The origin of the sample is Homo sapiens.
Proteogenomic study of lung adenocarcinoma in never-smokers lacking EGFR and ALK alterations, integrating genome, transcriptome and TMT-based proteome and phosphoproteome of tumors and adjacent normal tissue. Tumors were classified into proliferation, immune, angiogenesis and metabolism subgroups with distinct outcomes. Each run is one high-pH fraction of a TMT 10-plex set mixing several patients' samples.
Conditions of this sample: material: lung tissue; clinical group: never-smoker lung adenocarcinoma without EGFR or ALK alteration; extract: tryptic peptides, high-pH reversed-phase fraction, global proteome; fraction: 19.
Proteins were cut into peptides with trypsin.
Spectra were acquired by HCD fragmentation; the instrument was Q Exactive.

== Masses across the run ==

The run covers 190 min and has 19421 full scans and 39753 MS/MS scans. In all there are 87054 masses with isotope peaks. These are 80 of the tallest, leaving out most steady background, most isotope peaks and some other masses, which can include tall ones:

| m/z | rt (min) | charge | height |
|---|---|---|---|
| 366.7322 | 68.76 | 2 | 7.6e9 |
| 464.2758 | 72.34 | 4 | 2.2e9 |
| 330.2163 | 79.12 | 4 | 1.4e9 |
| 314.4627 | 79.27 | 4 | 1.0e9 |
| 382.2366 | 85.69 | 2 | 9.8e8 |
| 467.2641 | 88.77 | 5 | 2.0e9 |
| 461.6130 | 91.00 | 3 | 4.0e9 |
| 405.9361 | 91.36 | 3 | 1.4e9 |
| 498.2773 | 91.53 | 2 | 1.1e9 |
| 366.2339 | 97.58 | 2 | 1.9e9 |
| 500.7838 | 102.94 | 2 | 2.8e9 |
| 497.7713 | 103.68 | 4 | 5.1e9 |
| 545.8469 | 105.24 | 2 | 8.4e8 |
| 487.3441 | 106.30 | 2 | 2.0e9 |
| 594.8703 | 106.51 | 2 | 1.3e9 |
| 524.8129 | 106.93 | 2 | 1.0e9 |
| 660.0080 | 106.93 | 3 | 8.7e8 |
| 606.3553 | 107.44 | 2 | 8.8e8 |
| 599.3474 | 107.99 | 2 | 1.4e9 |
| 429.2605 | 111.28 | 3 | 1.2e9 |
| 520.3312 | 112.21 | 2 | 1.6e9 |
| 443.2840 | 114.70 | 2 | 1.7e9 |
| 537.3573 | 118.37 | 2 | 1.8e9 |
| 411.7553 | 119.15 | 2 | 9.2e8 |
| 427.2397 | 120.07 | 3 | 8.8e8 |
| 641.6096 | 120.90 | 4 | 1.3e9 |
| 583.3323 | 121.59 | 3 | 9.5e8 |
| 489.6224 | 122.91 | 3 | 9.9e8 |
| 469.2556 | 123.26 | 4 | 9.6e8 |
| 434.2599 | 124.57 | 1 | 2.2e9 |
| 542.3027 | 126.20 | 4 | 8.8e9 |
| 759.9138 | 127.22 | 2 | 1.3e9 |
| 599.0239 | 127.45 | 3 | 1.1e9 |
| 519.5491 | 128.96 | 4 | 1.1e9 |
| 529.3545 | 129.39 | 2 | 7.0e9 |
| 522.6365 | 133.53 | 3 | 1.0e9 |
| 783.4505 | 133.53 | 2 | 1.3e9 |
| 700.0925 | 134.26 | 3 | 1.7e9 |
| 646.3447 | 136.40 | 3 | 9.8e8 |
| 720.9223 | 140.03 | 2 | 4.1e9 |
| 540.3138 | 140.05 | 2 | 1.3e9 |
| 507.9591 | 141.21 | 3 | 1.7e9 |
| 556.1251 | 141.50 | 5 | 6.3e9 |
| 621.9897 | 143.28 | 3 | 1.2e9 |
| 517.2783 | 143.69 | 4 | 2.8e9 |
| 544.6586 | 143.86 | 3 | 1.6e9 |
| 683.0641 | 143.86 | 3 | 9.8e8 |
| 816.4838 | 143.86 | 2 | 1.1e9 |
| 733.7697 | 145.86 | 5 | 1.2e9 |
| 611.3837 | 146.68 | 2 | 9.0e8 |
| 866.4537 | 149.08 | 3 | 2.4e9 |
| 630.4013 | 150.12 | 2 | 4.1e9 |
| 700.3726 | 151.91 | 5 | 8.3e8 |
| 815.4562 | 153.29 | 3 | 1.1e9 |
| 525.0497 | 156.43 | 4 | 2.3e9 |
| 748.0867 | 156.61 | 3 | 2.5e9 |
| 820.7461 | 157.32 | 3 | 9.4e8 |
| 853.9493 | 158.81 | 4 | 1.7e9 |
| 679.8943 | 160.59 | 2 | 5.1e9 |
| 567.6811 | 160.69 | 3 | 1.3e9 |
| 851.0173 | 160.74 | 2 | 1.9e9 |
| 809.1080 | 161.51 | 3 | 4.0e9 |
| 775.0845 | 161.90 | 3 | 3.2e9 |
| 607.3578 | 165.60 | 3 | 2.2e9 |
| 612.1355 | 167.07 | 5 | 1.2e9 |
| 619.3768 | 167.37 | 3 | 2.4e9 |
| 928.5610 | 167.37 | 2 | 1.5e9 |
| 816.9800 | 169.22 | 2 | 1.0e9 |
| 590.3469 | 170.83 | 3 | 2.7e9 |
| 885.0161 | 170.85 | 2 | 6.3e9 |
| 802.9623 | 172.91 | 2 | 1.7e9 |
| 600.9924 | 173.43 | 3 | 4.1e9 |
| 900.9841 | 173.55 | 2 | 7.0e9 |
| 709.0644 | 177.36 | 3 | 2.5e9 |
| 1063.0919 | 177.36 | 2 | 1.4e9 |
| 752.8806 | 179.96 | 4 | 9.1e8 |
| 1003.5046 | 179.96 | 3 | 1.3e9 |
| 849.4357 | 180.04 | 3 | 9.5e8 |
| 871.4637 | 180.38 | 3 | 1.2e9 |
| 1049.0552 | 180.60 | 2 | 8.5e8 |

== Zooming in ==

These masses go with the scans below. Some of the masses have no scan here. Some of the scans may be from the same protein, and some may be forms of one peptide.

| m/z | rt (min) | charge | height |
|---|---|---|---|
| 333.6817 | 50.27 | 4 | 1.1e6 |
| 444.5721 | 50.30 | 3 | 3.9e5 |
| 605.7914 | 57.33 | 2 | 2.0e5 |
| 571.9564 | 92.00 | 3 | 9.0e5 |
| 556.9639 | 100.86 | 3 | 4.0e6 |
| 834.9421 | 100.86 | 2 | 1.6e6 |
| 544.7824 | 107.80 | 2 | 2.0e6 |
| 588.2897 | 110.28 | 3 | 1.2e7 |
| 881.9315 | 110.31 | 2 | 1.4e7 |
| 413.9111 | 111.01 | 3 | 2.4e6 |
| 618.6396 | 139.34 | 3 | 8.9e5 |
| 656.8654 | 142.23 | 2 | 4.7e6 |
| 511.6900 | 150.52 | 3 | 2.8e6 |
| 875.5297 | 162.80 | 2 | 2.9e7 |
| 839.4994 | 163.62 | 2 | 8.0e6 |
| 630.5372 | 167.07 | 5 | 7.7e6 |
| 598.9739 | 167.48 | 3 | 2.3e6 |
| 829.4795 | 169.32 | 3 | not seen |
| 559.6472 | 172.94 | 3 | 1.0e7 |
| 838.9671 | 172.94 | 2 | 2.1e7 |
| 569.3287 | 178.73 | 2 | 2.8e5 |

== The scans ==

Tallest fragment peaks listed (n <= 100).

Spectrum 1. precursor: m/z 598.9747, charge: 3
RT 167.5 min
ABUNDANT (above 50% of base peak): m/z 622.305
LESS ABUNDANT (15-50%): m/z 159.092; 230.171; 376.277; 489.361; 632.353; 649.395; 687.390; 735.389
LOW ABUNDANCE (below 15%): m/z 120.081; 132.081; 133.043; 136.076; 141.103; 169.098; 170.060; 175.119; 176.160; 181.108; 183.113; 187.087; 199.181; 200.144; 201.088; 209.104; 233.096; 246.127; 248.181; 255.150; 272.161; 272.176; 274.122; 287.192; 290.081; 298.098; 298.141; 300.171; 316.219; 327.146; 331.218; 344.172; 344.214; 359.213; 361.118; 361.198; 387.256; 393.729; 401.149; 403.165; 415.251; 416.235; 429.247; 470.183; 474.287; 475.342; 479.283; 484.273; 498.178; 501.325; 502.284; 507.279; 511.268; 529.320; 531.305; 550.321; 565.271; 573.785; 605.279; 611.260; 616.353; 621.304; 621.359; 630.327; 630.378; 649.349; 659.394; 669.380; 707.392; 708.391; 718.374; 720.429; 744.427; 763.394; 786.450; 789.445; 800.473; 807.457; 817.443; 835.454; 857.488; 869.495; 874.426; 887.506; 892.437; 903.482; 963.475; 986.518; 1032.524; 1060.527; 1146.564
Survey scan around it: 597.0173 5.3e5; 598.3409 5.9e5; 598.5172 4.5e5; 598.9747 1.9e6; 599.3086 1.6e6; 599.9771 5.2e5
Top hit: [TMT6plex]-NYDIPAEMTGLWR
Assignment confidence: 99%
From: Chloride intracellular channel protein 5 (CLIC5, Q9NZA1)
Fragment assignments: b3 = 622.31; W immonium = 159.09; b4 = 735.39; whole tag = 230.17; y5 = 632.35; y6 = 763.39; internal PA = 169.10; y8 = 963.48; y7 = 892.44; b1 = 344.21; y4 = 531.31; y1 = 175.12; internal PAE = 298.14; b2 = 507.28; internal PA-CO = 141.10; y9 = 1060.53; internal LW-CO = 272.18; y2-NH3 = 344.17; y3 = 474.29; a2 = 479.28; y7-H2O = 874.43; a4 = 707.39; internal LW = 300.17; Y immonium = 136.08; b6 = 903.48; y2 = 361.20; a1 = 316.22; b3-NH3 = 605.28; b7 = 1032.52; internal MT = 233.10; internal AE = 201.09; internal TGL = 272.16

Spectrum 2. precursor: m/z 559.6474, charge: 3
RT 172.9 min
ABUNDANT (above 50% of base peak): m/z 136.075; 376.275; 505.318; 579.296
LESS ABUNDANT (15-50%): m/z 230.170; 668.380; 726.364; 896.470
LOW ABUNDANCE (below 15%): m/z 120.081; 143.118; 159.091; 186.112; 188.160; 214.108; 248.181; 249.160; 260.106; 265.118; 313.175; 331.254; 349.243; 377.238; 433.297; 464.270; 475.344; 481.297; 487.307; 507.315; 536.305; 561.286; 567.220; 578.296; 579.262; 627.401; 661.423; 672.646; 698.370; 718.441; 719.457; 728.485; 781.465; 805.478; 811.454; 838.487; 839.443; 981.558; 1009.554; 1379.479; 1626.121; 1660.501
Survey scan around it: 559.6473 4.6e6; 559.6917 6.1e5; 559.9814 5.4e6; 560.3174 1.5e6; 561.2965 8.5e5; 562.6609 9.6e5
Top hit: [TMT6plex]-FSDFLGLYEK[TMT6plex]
Assignment confidence: 99%
From: Sorting nexin-1 (SNX1, Q13596)
Fragment assignments: b3 = 579.30; y1 = 376.28; y2 = 505.32; Y immonium = 136.08; b4 = 726.36; b6 = 896.47; y3 = 668.38; whole tag = 230.17; F immonium = 120.08; b5 = 839.44; a4 = 698.37; y2-H2O = 487.31; y5 = 838.49; b1 = 377.24; a1 = 349.24; b2 = 464.27; a5 = 811.45; a7 = 981.56; b7 = 1009.55; y4 = 781.47; b3-H2O = 561.29

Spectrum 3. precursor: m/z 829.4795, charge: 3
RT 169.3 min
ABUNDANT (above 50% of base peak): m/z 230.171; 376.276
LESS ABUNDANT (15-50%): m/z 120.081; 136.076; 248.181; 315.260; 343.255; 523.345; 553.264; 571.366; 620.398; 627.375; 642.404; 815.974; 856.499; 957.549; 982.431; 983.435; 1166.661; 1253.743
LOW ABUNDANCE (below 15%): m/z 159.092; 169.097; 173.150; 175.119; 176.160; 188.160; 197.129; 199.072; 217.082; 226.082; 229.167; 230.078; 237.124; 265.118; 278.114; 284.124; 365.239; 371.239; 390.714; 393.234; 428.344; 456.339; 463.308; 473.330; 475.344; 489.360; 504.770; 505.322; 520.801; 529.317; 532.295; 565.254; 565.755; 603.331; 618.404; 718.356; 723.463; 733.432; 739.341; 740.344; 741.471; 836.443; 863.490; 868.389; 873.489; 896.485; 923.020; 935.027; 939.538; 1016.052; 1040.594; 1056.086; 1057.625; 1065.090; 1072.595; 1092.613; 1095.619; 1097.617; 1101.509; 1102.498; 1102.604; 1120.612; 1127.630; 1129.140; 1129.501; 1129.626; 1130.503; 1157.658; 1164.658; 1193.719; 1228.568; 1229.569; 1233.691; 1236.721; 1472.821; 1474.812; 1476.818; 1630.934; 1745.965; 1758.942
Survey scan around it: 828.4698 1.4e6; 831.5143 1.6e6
Top hit: [TMT6plex]-LLDAVDTYIPVPARDLEK[TMT6plex]
Assignment confidence: 99%
From: Elongation factor Tu, mitochondrial (TUFM, P49411)
Fragment assignments: whole tag = 230.17; y1 = 376.28; y9 = 1253.74; b3 = 571.37; Y immonium = 136.08; b6 = 856.50; y12++ = 815.97; b1 = 343.26; a1 = 315.26; y9++ = 627.38; b4 = 642.40; b7 = 957.55; y3 = 618.40; b5 = 741.47; y7-NH3 = 1040.59; b8 = 1120.61; b2 = 456.34; y7++ = 529.32; y7 = 1057.63; y9-NH3 = 1236.72; b9 = 1233.69; b7-H2O = 939.54; y13++ = 873.49; y17++ = 1072.60; y4 = 733.43; y7-NH3++ = 520.80; y2 = 505.32; internal TY = 265.12; y16++ = 1016.05; y13 = 1745.97; internal DT-H2O = 199.07; a8 = 1092.61; b8-H2O = 1102.60; a2 = 428.34; y12 = 1630.93; b15++ = 935.03; internal PA = 169.10; internal DT = 217.08; b17++ = 1056.09; b5-H2O = 723.46; internal PV = 197.13; internal TY-CO = 237.12; y14++ = 923.02

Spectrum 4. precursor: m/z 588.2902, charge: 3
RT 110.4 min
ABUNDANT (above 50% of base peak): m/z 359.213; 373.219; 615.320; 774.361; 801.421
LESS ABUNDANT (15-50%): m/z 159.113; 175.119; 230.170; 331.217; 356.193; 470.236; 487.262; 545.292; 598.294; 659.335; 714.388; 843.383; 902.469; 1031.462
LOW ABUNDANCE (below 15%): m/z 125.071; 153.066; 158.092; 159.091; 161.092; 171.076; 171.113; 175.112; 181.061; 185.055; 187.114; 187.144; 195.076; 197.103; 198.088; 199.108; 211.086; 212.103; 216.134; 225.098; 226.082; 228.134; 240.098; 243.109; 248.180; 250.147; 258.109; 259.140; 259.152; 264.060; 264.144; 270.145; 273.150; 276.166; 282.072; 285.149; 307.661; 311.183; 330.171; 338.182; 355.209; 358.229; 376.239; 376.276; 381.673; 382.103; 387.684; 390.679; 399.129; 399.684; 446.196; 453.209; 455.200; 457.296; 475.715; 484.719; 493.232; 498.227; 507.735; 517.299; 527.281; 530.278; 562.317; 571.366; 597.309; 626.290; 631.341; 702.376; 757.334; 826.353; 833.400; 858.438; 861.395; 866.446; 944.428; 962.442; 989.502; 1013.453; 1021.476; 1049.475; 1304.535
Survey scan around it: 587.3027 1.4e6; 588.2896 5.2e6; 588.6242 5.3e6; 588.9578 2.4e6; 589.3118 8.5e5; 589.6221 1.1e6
Top hit: [TMT6plex]-EWNDSTSVQNPTR
Assignment confidence: 99%
From: Deoxynucleoside triphosphate triphosphohydrolase SAMHD1 (SAMHD1, Q9Y3Z3)
Fragment assignments: b4 = 774.36; y5 = 615.32; b1 = 359.21; y7 = 801.42; y3 = 373.22; y4 = 487.26; b3 = 659.34; y3-NH3 = 356.19; y6 = 714.39; y1 = 175.12; whole tag = 230.17; b2 = 545.29; y4-NH3 = 470.24; y5-NH3 = 598.29; a1 = 331.22; y8 = 902.47; b7-H2O = 1031.46; b5-H2O = 843.38; b5 = 861.40; a2 = 517.30; b6-H2O = 944.43; y5-H2O = 597.31; y9 = 989.50; internal NP = 212.10; internal QN = 243.11; b7 = 1049.48; y2-NH3 = 259.14; internal PT = 199.11; W immonium = 159.09; y1-NH3 = 158.09; a3 = 631.34; b4-NH3 = 757.33; b2-H2O = 527.28; internal VQ = 228.13; y2 = 276.17; y3++ = 187.11; a7 = 1021.48; b6 = 962.44; y3-H2O = 355.21; internal PT-CO = 171.11; a5 = 833.40

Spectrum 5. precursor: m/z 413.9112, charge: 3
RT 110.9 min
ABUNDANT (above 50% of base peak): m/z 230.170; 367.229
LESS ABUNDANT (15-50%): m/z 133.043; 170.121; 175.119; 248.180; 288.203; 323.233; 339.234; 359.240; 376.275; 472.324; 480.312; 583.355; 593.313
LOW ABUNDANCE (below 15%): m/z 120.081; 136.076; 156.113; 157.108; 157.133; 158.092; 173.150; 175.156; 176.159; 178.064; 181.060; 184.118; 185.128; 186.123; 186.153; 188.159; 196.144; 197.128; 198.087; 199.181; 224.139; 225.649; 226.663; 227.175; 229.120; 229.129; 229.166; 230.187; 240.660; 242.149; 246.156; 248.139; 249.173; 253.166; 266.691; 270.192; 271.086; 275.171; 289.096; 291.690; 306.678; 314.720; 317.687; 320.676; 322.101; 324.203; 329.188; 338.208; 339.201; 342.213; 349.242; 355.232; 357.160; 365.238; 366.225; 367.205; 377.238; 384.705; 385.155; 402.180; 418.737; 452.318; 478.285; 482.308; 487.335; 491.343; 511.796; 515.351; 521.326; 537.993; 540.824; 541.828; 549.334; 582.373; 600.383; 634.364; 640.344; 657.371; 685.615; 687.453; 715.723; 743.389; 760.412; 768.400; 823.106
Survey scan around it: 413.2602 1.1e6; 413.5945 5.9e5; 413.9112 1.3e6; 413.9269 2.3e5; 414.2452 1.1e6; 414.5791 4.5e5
Top hit: [TMT6plex]-HLC[Carbamidomethyl]QLLAR
Assignment confidence: 99%
From: F-box/LRR-repeat protein 18 (FBXL18, Q96ME1)
Fragment assignments: b1 = 367.23; whole tag = 230.17; y1 = 175.12; b2 = 480.31; y3 = 359.24; y4 = 472.32; a1 = 339.23; y5-NH3 = 583.36; C(cam) immonium = 133.04; y5 = 600.38; y2 = 246.16; y2-NH3 = 229.13; b1++ = 184.12; y6 = 760.41; y1-NH3 = 158.09; b3 = 640.34; internal C[Carbamidomethyl]Q = 289.10; b4 = 768.40; a2 = 452.32; y3-NH3 = 342.21; internal LC[Carbamidomethyl]Q = 402.18; b4++ = 384.71; b3++ = 320.68; internal LL-CO = 199.18; y6-NH3 = 743.39; internal LA-CO = 157.13; internal QL = 242.15; internal LL = 227.18; internal LA = 185.13; internal QLL = 355.23; b2++ = 240.66; y1-H2O = 157.11

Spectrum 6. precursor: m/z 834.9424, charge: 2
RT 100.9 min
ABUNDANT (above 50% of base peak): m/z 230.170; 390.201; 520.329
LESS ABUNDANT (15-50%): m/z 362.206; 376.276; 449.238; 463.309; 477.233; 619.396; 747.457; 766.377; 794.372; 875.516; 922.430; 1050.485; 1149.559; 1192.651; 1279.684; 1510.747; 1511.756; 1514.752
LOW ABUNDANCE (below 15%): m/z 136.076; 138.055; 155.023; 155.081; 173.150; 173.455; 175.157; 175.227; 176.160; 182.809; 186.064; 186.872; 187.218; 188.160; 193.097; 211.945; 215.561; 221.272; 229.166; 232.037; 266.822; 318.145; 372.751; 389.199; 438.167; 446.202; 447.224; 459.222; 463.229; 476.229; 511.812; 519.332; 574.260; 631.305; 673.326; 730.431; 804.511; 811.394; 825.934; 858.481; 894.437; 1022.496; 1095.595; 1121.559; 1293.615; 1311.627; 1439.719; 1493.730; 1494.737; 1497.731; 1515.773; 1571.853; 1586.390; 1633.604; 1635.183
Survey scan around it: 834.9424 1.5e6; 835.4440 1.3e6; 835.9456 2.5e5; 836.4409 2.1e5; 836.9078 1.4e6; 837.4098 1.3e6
Top hit: [TMT6plex]-C[Carbamidomethyl]SPGYQQVGSK[TMT6plex]
Assignment confidence: 99%
From: Protein disulfide isomerase CRELD1 (CRELD1, Q96HD1)
Fragment assignments: whole tag = 230.17; y3 = 520.33; b1 = 390.20; b2 = 477.23; y9 = 1192.65; b7 = 1050.49; a2 = 449.24; y4 = 619.40; a1 = 362.21; y1 = 376.28; y5 = 747.46; b6 = 922.43; b5 = 794.37; y2 = 463.31; b8 = 1149.56; a5 = 766.38; y6 = 875.52; y10 = 1279.68; b4 = 631.31; y5-NH3 = 730.43; a7 = 1022.50; a6 = 894.44; internal PGYQQ = 574.26; a8 = 1121.56; internal PGYQ = 446.20; y8 = 1095.60; precursor-H2O++ = 825.93; y6-NH3 = 858.48; b2-H2O = 459.22; b10 = 1293.62; internal PGY = 318.15; Y immonium = 136.08; internal PG = 155.08

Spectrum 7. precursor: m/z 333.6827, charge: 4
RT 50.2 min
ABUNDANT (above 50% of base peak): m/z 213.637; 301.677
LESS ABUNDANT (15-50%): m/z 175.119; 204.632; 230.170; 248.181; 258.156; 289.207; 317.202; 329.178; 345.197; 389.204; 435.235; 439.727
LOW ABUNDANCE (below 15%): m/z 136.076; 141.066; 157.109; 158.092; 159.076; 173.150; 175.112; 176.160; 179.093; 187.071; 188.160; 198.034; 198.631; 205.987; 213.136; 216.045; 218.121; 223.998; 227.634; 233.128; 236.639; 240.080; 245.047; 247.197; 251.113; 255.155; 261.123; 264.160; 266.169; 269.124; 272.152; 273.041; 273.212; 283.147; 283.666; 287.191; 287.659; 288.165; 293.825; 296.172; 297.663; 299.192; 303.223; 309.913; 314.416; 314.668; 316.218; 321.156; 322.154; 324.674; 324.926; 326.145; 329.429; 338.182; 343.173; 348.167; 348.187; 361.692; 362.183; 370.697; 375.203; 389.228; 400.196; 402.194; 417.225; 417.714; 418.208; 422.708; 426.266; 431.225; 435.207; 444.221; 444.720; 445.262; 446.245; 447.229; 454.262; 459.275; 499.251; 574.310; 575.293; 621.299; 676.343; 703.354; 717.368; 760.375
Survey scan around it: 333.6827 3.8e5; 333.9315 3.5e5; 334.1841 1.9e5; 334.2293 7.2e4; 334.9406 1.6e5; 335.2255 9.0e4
Top hit: [TMT6plex]-SHTGERPYR
Assignment confidence: 90%
From: Zinc finger protein 768 (ZNF768, Q9H5H4) (or a close relative)
Fragment assignments: y3 = 435.24; whole tag = 230.17; b1 = 317.20; y6++ = 389.20; y1 = 175.12; y7++ = 439.73; precursor-H2O++++ = 329.18; a1 = 289.21; y2 = 338.18; y3-NH3 = 418.21; precursor-H2O++++ M+1 = 329.43; y1-NH3 = 158.09; b2 = 454.26; y4++ = 296.17; y6-NH3 = 760.38; y4-NH3 = 574.31; b2++ = 227.63; y3++ = 218.12; internal GER = 343.17; a2 = 426.27; y2-NH3 = 321.16; Y immonium = 136.08; y8-H2O++ = 499.25; b4-H2O++ = 297.66; b5-H2O++ = 362.18; y5-NH3 = 703.35; internal TGER = 444.22; y3-H2O = 417.23; y1-H2O = 157.11; y4-NH3++ = 287.66

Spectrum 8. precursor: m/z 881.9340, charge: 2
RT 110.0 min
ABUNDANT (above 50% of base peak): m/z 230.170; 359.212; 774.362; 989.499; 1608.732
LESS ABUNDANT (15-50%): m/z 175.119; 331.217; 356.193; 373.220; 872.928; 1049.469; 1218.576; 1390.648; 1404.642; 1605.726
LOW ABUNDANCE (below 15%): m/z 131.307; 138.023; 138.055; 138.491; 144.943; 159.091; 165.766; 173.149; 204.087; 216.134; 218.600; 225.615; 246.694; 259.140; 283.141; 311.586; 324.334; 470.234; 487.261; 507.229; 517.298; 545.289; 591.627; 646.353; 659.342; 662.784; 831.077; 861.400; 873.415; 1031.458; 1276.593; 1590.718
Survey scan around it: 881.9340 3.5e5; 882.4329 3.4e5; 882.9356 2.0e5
The same neutral mass as scan 4, at another charge and at about the same time. Recurring here: that scan's b3, b4, b5, b7, y1, y3, y4 and y9.
Top hit: [TMT6plex]-EWNDSTSVQNPTR
Assignment confidence: 99%
From: Deoxynucleoside triphosphate triphosphohydrolase SAMHD1 (SAMHD1, Q9Y3Z3)
Fragment assignments: y9 = 989.50; b1 = 359.21; b4 = 774.36; whole tag = 230.17; y12 = 1404.64; a1 = 331.22; y3-NH3 = 356.19; y3 = 373.22; b10 = 1390.65; y1 = 175.12; b7 = 1049.47; precursor-H2O++ = 872.93; y11 = 1218.58; b9 = 1276.59; b3 = 659.34; b7-H2O = 1031.46; precursor-NH3++ = 873.42; a2 = 517.30; y4-NH3 = 470.23; y4 = 487.26; b2 = 545.29; y2-NH3 = 259.14; b5 = 861.40; W immonium = 159.09

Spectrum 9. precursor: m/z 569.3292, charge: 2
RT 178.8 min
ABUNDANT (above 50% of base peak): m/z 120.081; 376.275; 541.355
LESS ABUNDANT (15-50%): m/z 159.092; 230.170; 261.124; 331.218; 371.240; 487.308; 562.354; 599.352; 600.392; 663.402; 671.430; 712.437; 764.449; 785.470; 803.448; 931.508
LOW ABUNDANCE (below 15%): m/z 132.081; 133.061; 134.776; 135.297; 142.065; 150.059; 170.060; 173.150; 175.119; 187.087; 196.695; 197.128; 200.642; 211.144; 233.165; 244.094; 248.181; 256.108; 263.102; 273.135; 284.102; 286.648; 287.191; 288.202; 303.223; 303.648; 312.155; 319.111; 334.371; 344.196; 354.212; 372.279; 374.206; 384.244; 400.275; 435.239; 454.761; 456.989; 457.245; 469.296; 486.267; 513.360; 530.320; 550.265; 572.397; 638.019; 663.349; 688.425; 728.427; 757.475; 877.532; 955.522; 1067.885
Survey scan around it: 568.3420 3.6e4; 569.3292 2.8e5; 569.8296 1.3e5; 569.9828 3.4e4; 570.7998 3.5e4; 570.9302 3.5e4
Top hit: [Acetyl]-AFLTTWK[TMT6plex]
Assignment confidence: 98%
From: Isoform 4 of Tetratricopeptide repeat protein 39A (TTC39A, Q5SRH9-4)
Fragment assignments: F immonium = 120.08; y1 = 376.28; W immonium = 159.09; whole tag = 230.17; b2 = 261.12; y2 = 562.35; y3 = 663.40; y4 = 764.45; y5 = 877.53; b4-H2O = 457.25; b3 = 374.21

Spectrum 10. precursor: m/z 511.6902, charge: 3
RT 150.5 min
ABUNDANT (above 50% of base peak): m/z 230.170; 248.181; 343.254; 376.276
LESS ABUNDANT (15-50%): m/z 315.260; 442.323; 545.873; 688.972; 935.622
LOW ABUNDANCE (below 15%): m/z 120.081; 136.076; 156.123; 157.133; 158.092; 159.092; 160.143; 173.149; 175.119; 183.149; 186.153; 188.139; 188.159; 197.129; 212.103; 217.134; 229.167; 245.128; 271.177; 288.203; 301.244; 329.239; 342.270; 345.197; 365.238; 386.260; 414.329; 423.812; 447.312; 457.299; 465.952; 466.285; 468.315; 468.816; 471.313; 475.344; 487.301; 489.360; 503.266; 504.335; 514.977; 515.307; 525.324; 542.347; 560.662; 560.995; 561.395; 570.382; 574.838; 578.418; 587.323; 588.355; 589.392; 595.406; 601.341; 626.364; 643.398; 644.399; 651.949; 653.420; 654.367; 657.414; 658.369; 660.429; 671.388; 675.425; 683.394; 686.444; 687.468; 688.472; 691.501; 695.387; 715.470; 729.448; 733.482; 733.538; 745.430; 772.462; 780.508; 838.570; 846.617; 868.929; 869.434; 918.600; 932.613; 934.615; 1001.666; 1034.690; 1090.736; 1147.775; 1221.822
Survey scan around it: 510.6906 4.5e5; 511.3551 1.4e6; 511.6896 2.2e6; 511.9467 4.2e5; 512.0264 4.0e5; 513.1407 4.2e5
Top hit: [TMT6plex]-LVPFLK[TMT6plex]K[TMT6plex] selected as M+1
Assignment confidence: 90%
From: Eukaryotic peptide chain release factor GTP-binding subunit ERF3A (GSPT1, P15170) (or a close relative)
Fragment assignments: whole tag = 230.17; b1 = 343.25; y1 = 376.28; y5++ = 545.87; b2 = 442.32; a1 = 315.26; y6++ = 595.41; y5 = 1090.74; F immonium = 120.08; a2 = 414.33; b4 = 686.44; y3++ = 423.81; internal PFLK[TMT6plex] = 715.47; b6-NH3++ = 570.38; y3 = 846.62; y2 = 733.54

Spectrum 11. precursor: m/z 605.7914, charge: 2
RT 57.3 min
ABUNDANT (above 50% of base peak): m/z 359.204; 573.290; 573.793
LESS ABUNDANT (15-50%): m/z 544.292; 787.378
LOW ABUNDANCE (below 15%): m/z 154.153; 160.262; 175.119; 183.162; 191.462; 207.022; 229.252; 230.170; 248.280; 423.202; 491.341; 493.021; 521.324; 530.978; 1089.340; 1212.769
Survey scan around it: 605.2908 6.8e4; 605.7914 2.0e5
Top hit: [TMT6plex]-ENAQDTM[Oxidation]R selected as M+1
Assignment confidence: 60%
Other candidates: other (40%)
From: Torsin-1A-interacting protein 2 (TOR1AIP2, Q8NFQ8), if the peptide is right
Fragment assignments: precursor-CH4SO++ M+1 = 573.79; precursor-CH4SO++ = 573.29; y3-CH4SO = 359.20; b5 = 787.38; b3 = 544.29; y1 = 175.12; whole tag = 230.17; y3 = 423.20

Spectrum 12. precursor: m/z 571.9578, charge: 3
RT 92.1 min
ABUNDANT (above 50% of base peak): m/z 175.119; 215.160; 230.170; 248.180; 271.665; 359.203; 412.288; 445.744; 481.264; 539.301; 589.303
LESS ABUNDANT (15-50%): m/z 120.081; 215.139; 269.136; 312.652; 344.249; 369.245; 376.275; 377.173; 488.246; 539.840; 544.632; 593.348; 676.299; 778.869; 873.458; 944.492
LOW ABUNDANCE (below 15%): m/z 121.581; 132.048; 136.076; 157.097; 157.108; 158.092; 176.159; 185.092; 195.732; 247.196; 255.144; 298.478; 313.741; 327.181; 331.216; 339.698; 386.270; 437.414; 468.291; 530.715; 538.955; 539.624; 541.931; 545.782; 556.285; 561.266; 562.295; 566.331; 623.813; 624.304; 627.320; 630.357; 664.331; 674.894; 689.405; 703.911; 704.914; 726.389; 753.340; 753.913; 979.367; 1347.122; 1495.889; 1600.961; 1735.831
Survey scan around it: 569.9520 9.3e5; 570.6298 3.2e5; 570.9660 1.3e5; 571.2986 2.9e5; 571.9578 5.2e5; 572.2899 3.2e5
Top hit: [TMT6plex]-RC[Trioxidation]SEAFVREPSR
Assignment confidence: 90%
From: Carnitine O-palmitoyltransferase 2, mitochondrial (CPT2, P23786)
Fragment assignments: y8++ = 481.26; whole tag = 230.17; y1 = 175.12; y3 = 359.20; y10++ = 589.30; y7++ = 445.74; b2++ = 269.14; F immonium = 120.08; b4++ = 377.17; b3++ = 312.65; y7-NH3 = 873.46; y4 = 488.25; y8-NH3 = 944.49; y5-NH3 = 627.32; y1-NH3 = 158.09; y6-NH3 = 726.39; b1 = 386.27; y9++ = 545.78; b4 = 753.34; y1-H2O = 157.11

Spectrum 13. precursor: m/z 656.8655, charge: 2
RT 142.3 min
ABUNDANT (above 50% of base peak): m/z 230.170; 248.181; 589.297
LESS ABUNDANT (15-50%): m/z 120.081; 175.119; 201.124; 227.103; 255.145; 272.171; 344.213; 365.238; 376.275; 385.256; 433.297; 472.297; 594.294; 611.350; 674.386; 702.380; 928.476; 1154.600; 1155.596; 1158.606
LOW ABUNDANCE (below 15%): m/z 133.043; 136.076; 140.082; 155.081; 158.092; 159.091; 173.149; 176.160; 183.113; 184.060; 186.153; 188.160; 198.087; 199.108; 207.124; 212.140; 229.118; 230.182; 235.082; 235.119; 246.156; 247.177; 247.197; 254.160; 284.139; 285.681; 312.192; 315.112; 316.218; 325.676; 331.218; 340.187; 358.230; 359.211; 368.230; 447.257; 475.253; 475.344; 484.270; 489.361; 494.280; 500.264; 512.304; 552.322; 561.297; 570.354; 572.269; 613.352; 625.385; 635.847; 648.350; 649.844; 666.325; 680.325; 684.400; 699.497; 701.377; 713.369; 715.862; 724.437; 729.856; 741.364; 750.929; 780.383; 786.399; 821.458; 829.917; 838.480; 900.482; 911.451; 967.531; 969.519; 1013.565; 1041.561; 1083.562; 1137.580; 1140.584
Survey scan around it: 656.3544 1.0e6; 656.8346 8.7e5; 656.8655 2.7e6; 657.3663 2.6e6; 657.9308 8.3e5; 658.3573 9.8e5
Top hit: [TMT6plex]-NMNLPEIPR
Assignment confidence: 99%
From: AP-3 complex subunit sigma-1 (AP3S1, Q92572)
Fragment assignments: whole tag = 230.17; b3 = 589.30; b4 = 702.38; b6 = 928.48; y2-NH3 = 255.15; y2 = 272.17; y3 = 385.26; y1 = 175.12; b1 = 344.21; y5 = 611.35; a4 = 674.39; b2 = 475.25; y8 = 969.52; precursor-NH3++ = 648.35; y7 = 838.48; internal LPE = 340.19; a6 = 900.48; y6 = 724.44; y1-NH3 = 158.09; a3 = 561.30; a1 = 316.22; b7 = 1041.56; y3-NH3 = 368.23; a7 = 1013.57; a2 = 447.26; b6-NH3 = 911.45; b3-NH3 = 572.27; y7-NH3 = 821.46; y2-H2O = 254.16

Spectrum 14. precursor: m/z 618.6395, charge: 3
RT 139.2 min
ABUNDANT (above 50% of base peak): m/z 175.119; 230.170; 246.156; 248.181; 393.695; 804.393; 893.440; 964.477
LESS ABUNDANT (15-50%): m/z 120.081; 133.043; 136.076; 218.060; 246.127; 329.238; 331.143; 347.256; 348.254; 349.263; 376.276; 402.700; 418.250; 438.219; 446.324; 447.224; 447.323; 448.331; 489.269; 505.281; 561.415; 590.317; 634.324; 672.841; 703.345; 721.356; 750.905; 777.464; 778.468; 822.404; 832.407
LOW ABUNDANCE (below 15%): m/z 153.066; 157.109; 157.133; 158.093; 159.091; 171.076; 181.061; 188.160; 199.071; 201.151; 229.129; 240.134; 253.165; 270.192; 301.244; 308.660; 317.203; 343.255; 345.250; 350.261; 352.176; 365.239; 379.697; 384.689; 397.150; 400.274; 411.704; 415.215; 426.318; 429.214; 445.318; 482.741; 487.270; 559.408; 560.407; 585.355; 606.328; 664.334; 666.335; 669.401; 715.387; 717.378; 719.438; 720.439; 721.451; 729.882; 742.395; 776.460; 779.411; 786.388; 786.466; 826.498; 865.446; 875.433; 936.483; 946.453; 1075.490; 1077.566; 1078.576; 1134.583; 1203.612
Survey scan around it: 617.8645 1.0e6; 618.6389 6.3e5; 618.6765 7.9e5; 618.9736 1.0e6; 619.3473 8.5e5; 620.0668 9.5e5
Top hit: [TMT6plex]-VC[Carbamidomethyl]EVDNELRIC[Trioxidation]AR
Assignment confidence: 90%
From: Deoxynucleoside triphosphate triphosphohydrolase SAMHD1 (SAMHD1, Q9Y3Z3)
Fragment assignments: whole tag = 230.17; y1 = 175.12; y2 = 246.16; b9++ = 672.84; b5 = 832.41; b2 = 489.27; a3 = 590.32; b1 = 329.24; C(cam) immonium = 133.04; y1-NH3 = 158.09; y6 = 779.41; a1 = 301.24; y3 = 397.15; b7 = 1075.49; y5 = 666.34; b6 = 946.45; b4 = 717.38; b9-NH3++ = 664.33; y2-NH3 = 229.13; y1-H2O = 157.11

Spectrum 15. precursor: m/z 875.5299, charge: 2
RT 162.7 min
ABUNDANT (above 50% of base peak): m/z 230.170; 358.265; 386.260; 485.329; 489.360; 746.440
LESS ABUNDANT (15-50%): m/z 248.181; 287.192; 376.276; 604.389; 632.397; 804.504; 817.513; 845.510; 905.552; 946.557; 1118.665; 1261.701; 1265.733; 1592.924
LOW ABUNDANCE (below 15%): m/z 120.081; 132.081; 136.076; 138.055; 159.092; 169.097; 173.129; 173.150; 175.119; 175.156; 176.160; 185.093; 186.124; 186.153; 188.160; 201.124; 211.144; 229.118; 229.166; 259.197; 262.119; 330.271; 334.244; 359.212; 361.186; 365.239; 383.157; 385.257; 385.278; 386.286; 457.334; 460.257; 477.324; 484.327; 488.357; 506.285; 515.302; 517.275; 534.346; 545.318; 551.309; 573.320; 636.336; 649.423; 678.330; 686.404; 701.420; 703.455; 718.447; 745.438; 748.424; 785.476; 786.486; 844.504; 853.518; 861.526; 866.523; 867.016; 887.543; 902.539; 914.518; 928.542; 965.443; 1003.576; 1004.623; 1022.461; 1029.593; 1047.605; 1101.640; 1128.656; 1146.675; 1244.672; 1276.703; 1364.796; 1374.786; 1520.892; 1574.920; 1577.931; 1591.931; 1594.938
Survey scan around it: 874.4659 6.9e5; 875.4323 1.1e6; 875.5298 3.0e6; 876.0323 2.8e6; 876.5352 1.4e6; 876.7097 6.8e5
Top hit: [TMT6plex]-GVVFNVTTVDLK[TMT6plex]
Assignment confidence: 99%
From: Chloride intracellular channel protein 5 (CLIC5, Q9NZA1)
Fragment assignments: y2 = 489.36; b2 = 386.26; whole tag = 230.17; b5 = 746.44; b3 = 485.33; a2 = 358.27; y1 = 376.28; b1 = 287.19; y3 = 604.39; b4 = 632.40; y6 = 905.55; b6 = 845.51; b10 = 1261.70; y5 = 804.50; y8 = 1118.67; y9 = 1265.73; a6 = 817.51; b7 = 946.56; a3 = 457.33; y4 = 703.46; y7 = 1004.62; y10 = 1364.80; a5 = 718.45; b8-H2O = 1029.59; precursor-NH3++ = 867.02; F immonium = 120.08; b8 = 1047.61; precursor-H2O++ = 866.52; b9-H2O = 1128.66; a1 = 259.20; internal VFN = 361.19; internal FN = 262.12; b10-NH3 = 1244.67; b7-H2O = 928.54; internal VT = 201.12; b9 = 1146.68; y5-H2O = 786.49; b11 = 1374.79; y8-NH3 = 1101.64; internal VVFN = 460.26; internal VT-CO = 173.13; internal DL = 229.12; y6-H2O = 887.54

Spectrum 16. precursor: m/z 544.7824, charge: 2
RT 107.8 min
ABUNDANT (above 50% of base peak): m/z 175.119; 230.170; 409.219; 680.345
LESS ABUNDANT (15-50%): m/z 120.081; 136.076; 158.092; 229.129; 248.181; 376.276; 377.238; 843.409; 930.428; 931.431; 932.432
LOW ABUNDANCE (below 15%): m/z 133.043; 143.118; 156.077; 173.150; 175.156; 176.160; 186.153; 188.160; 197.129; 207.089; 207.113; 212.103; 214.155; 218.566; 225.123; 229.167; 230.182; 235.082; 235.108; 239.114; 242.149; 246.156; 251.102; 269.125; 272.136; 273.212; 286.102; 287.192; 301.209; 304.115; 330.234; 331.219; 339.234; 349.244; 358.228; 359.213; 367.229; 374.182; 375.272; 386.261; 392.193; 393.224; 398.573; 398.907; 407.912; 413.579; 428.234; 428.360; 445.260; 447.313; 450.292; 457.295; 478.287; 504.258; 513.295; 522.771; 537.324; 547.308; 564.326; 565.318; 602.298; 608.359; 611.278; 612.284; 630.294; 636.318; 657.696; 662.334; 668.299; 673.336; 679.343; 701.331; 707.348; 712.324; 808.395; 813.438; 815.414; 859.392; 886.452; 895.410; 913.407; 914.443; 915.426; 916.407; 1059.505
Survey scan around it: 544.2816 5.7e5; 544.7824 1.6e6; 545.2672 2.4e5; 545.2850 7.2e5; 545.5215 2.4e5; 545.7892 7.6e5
Top hit: [TMT6plex]-FTSDYAR
Assignment confidence: 99%
From: Zinc finger protein 268 (ZNF268, Q14587) (or a close relative)
Fragment assignments: whole tag = 230.17; b4 = 680.35; y1 = 175.12; y3 = 409.22; Y immonium = 136.08; b5 = 843.41; y1-NH3 = 158.09; b1 = 377.24; F immonium = 120.08; y2-NH3 = 229.13; y6 = 712.32; a1 = 349.24; b3 = 565.32; y2 = 246.16; b2 = 478.29; a5 = 815.41; y3-NH3 = 392.19; internal YA = 235.11; internal TSD = 304.12; y5 = 611.28; internal YA-CO = 207.11; b4-H2O = 662.33; b3-H2O = 547.31; a6 = 886.45; a3 = 537.32; b6 = 914.44; a2 = 450.29; internal TSD-H2O = 286.10

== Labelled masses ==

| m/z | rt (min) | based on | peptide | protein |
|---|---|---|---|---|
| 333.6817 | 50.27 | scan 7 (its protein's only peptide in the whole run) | [TMT6plex]-SHTGERPYR | ZNF768 (or a close relative) (rests on one peptide) |
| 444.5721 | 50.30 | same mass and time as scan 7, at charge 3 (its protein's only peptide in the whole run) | [TMT6plex]-SHTGERPYR | ZNF768 (or a close relative) (rests on one peptide) |
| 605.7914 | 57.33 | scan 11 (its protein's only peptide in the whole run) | [TMT6plex]-ENAQDTM[Oxidation]R selected as M+1 (uncertain) | TOR1AIP2, if the peptide is right (rests on one peptide) |
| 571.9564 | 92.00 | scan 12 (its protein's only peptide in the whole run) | [TMT6plex]-RC[Trioxidation]SEAFVREPSR | CPT2 (rests on one peptide) |
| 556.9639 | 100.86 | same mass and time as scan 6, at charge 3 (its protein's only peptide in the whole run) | [TMT6plex]-C[Carbamidomethyl]SPGYQQVGSK[TMT6plex] | CRELD1 (rests on one peptide) |
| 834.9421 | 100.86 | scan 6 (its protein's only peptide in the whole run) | [TMT6plex]-C[Carbamidomethyl]SPGYQQVGSK[TMT6plex] | CRELD1 (rests on one peptide) |
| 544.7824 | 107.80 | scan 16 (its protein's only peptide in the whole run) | [TMT6plex]-FTSDYAR | ZNF268 (or a close relative) (rests on one peptide) |
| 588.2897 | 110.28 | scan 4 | [TMT6plex]-EWNDSTSVQNPTR | SAMHD1 |
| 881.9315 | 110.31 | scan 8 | [TMT6plex]-EWNDSTSVQNPTR | SAMHD1 |
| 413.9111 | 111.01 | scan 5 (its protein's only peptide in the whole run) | [TMT6plex]-HLC[Carbamidomethyl]QLLAR | FBXL18 (rests on one peptide) |
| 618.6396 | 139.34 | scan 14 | [TMT6plex]-VC[Carbamidomethyl]EVDNELRIC[Trioxidation]AR | SAMHD1 |
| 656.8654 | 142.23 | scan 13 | [TMT6plex]-NMNLPEIPR | AP3S1 |
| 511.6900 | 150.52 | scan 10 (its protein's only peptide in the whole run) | [TMT6plex]-LVPFLK[TMT6plex]K[TMT6plex] selected as M+1 | GSPT1 (or a close relative) (rests on one peptide) |
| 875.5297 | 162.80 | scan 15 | [TMT6plex]-GVVFNVTTVDLK[TMT6plex] | CLIC5 |
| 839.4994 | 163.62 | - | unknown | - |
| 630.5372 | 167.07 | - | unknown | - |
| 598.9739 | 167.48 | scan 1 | [TMT6plex]-NYDIPAEMTGLWR | CLIC5 |
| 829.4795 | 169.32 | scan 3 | [TMT6plex]-LLDAVDTYIPVPARDLEK[TMT6plex] | TUFM |
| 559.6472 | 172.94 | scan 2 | [TMT6plex]-FSDFLGLYEK[TMT6plex] | SNX1 |
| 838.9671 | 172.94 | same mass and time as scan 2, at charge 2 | [TMT6plex]-FSDFLGLYEK[TMT6plex] | SNX1 |
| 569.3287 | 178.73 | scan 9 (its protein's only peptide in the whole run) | [Acetyl]-AFLTTWK[TMT6plex] | TTC39A (rests on one peptide) |

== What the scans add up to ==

- Scans 1 and 15: 2 peptides of Chloride intracellular channel protein 5 (CLIC5, Q9NZA1). These scans cover residues 205-216 and 363-375 of its 410 residues.
- Scans 4, 8 and 14: 2 peptides of Deoxynucleoside triphosphate triphosphohydrolase SAMHD1 (SAMHD1, Q9Y3Z3). These scans cover residues 340-352 and 597-609 of its 626 residues.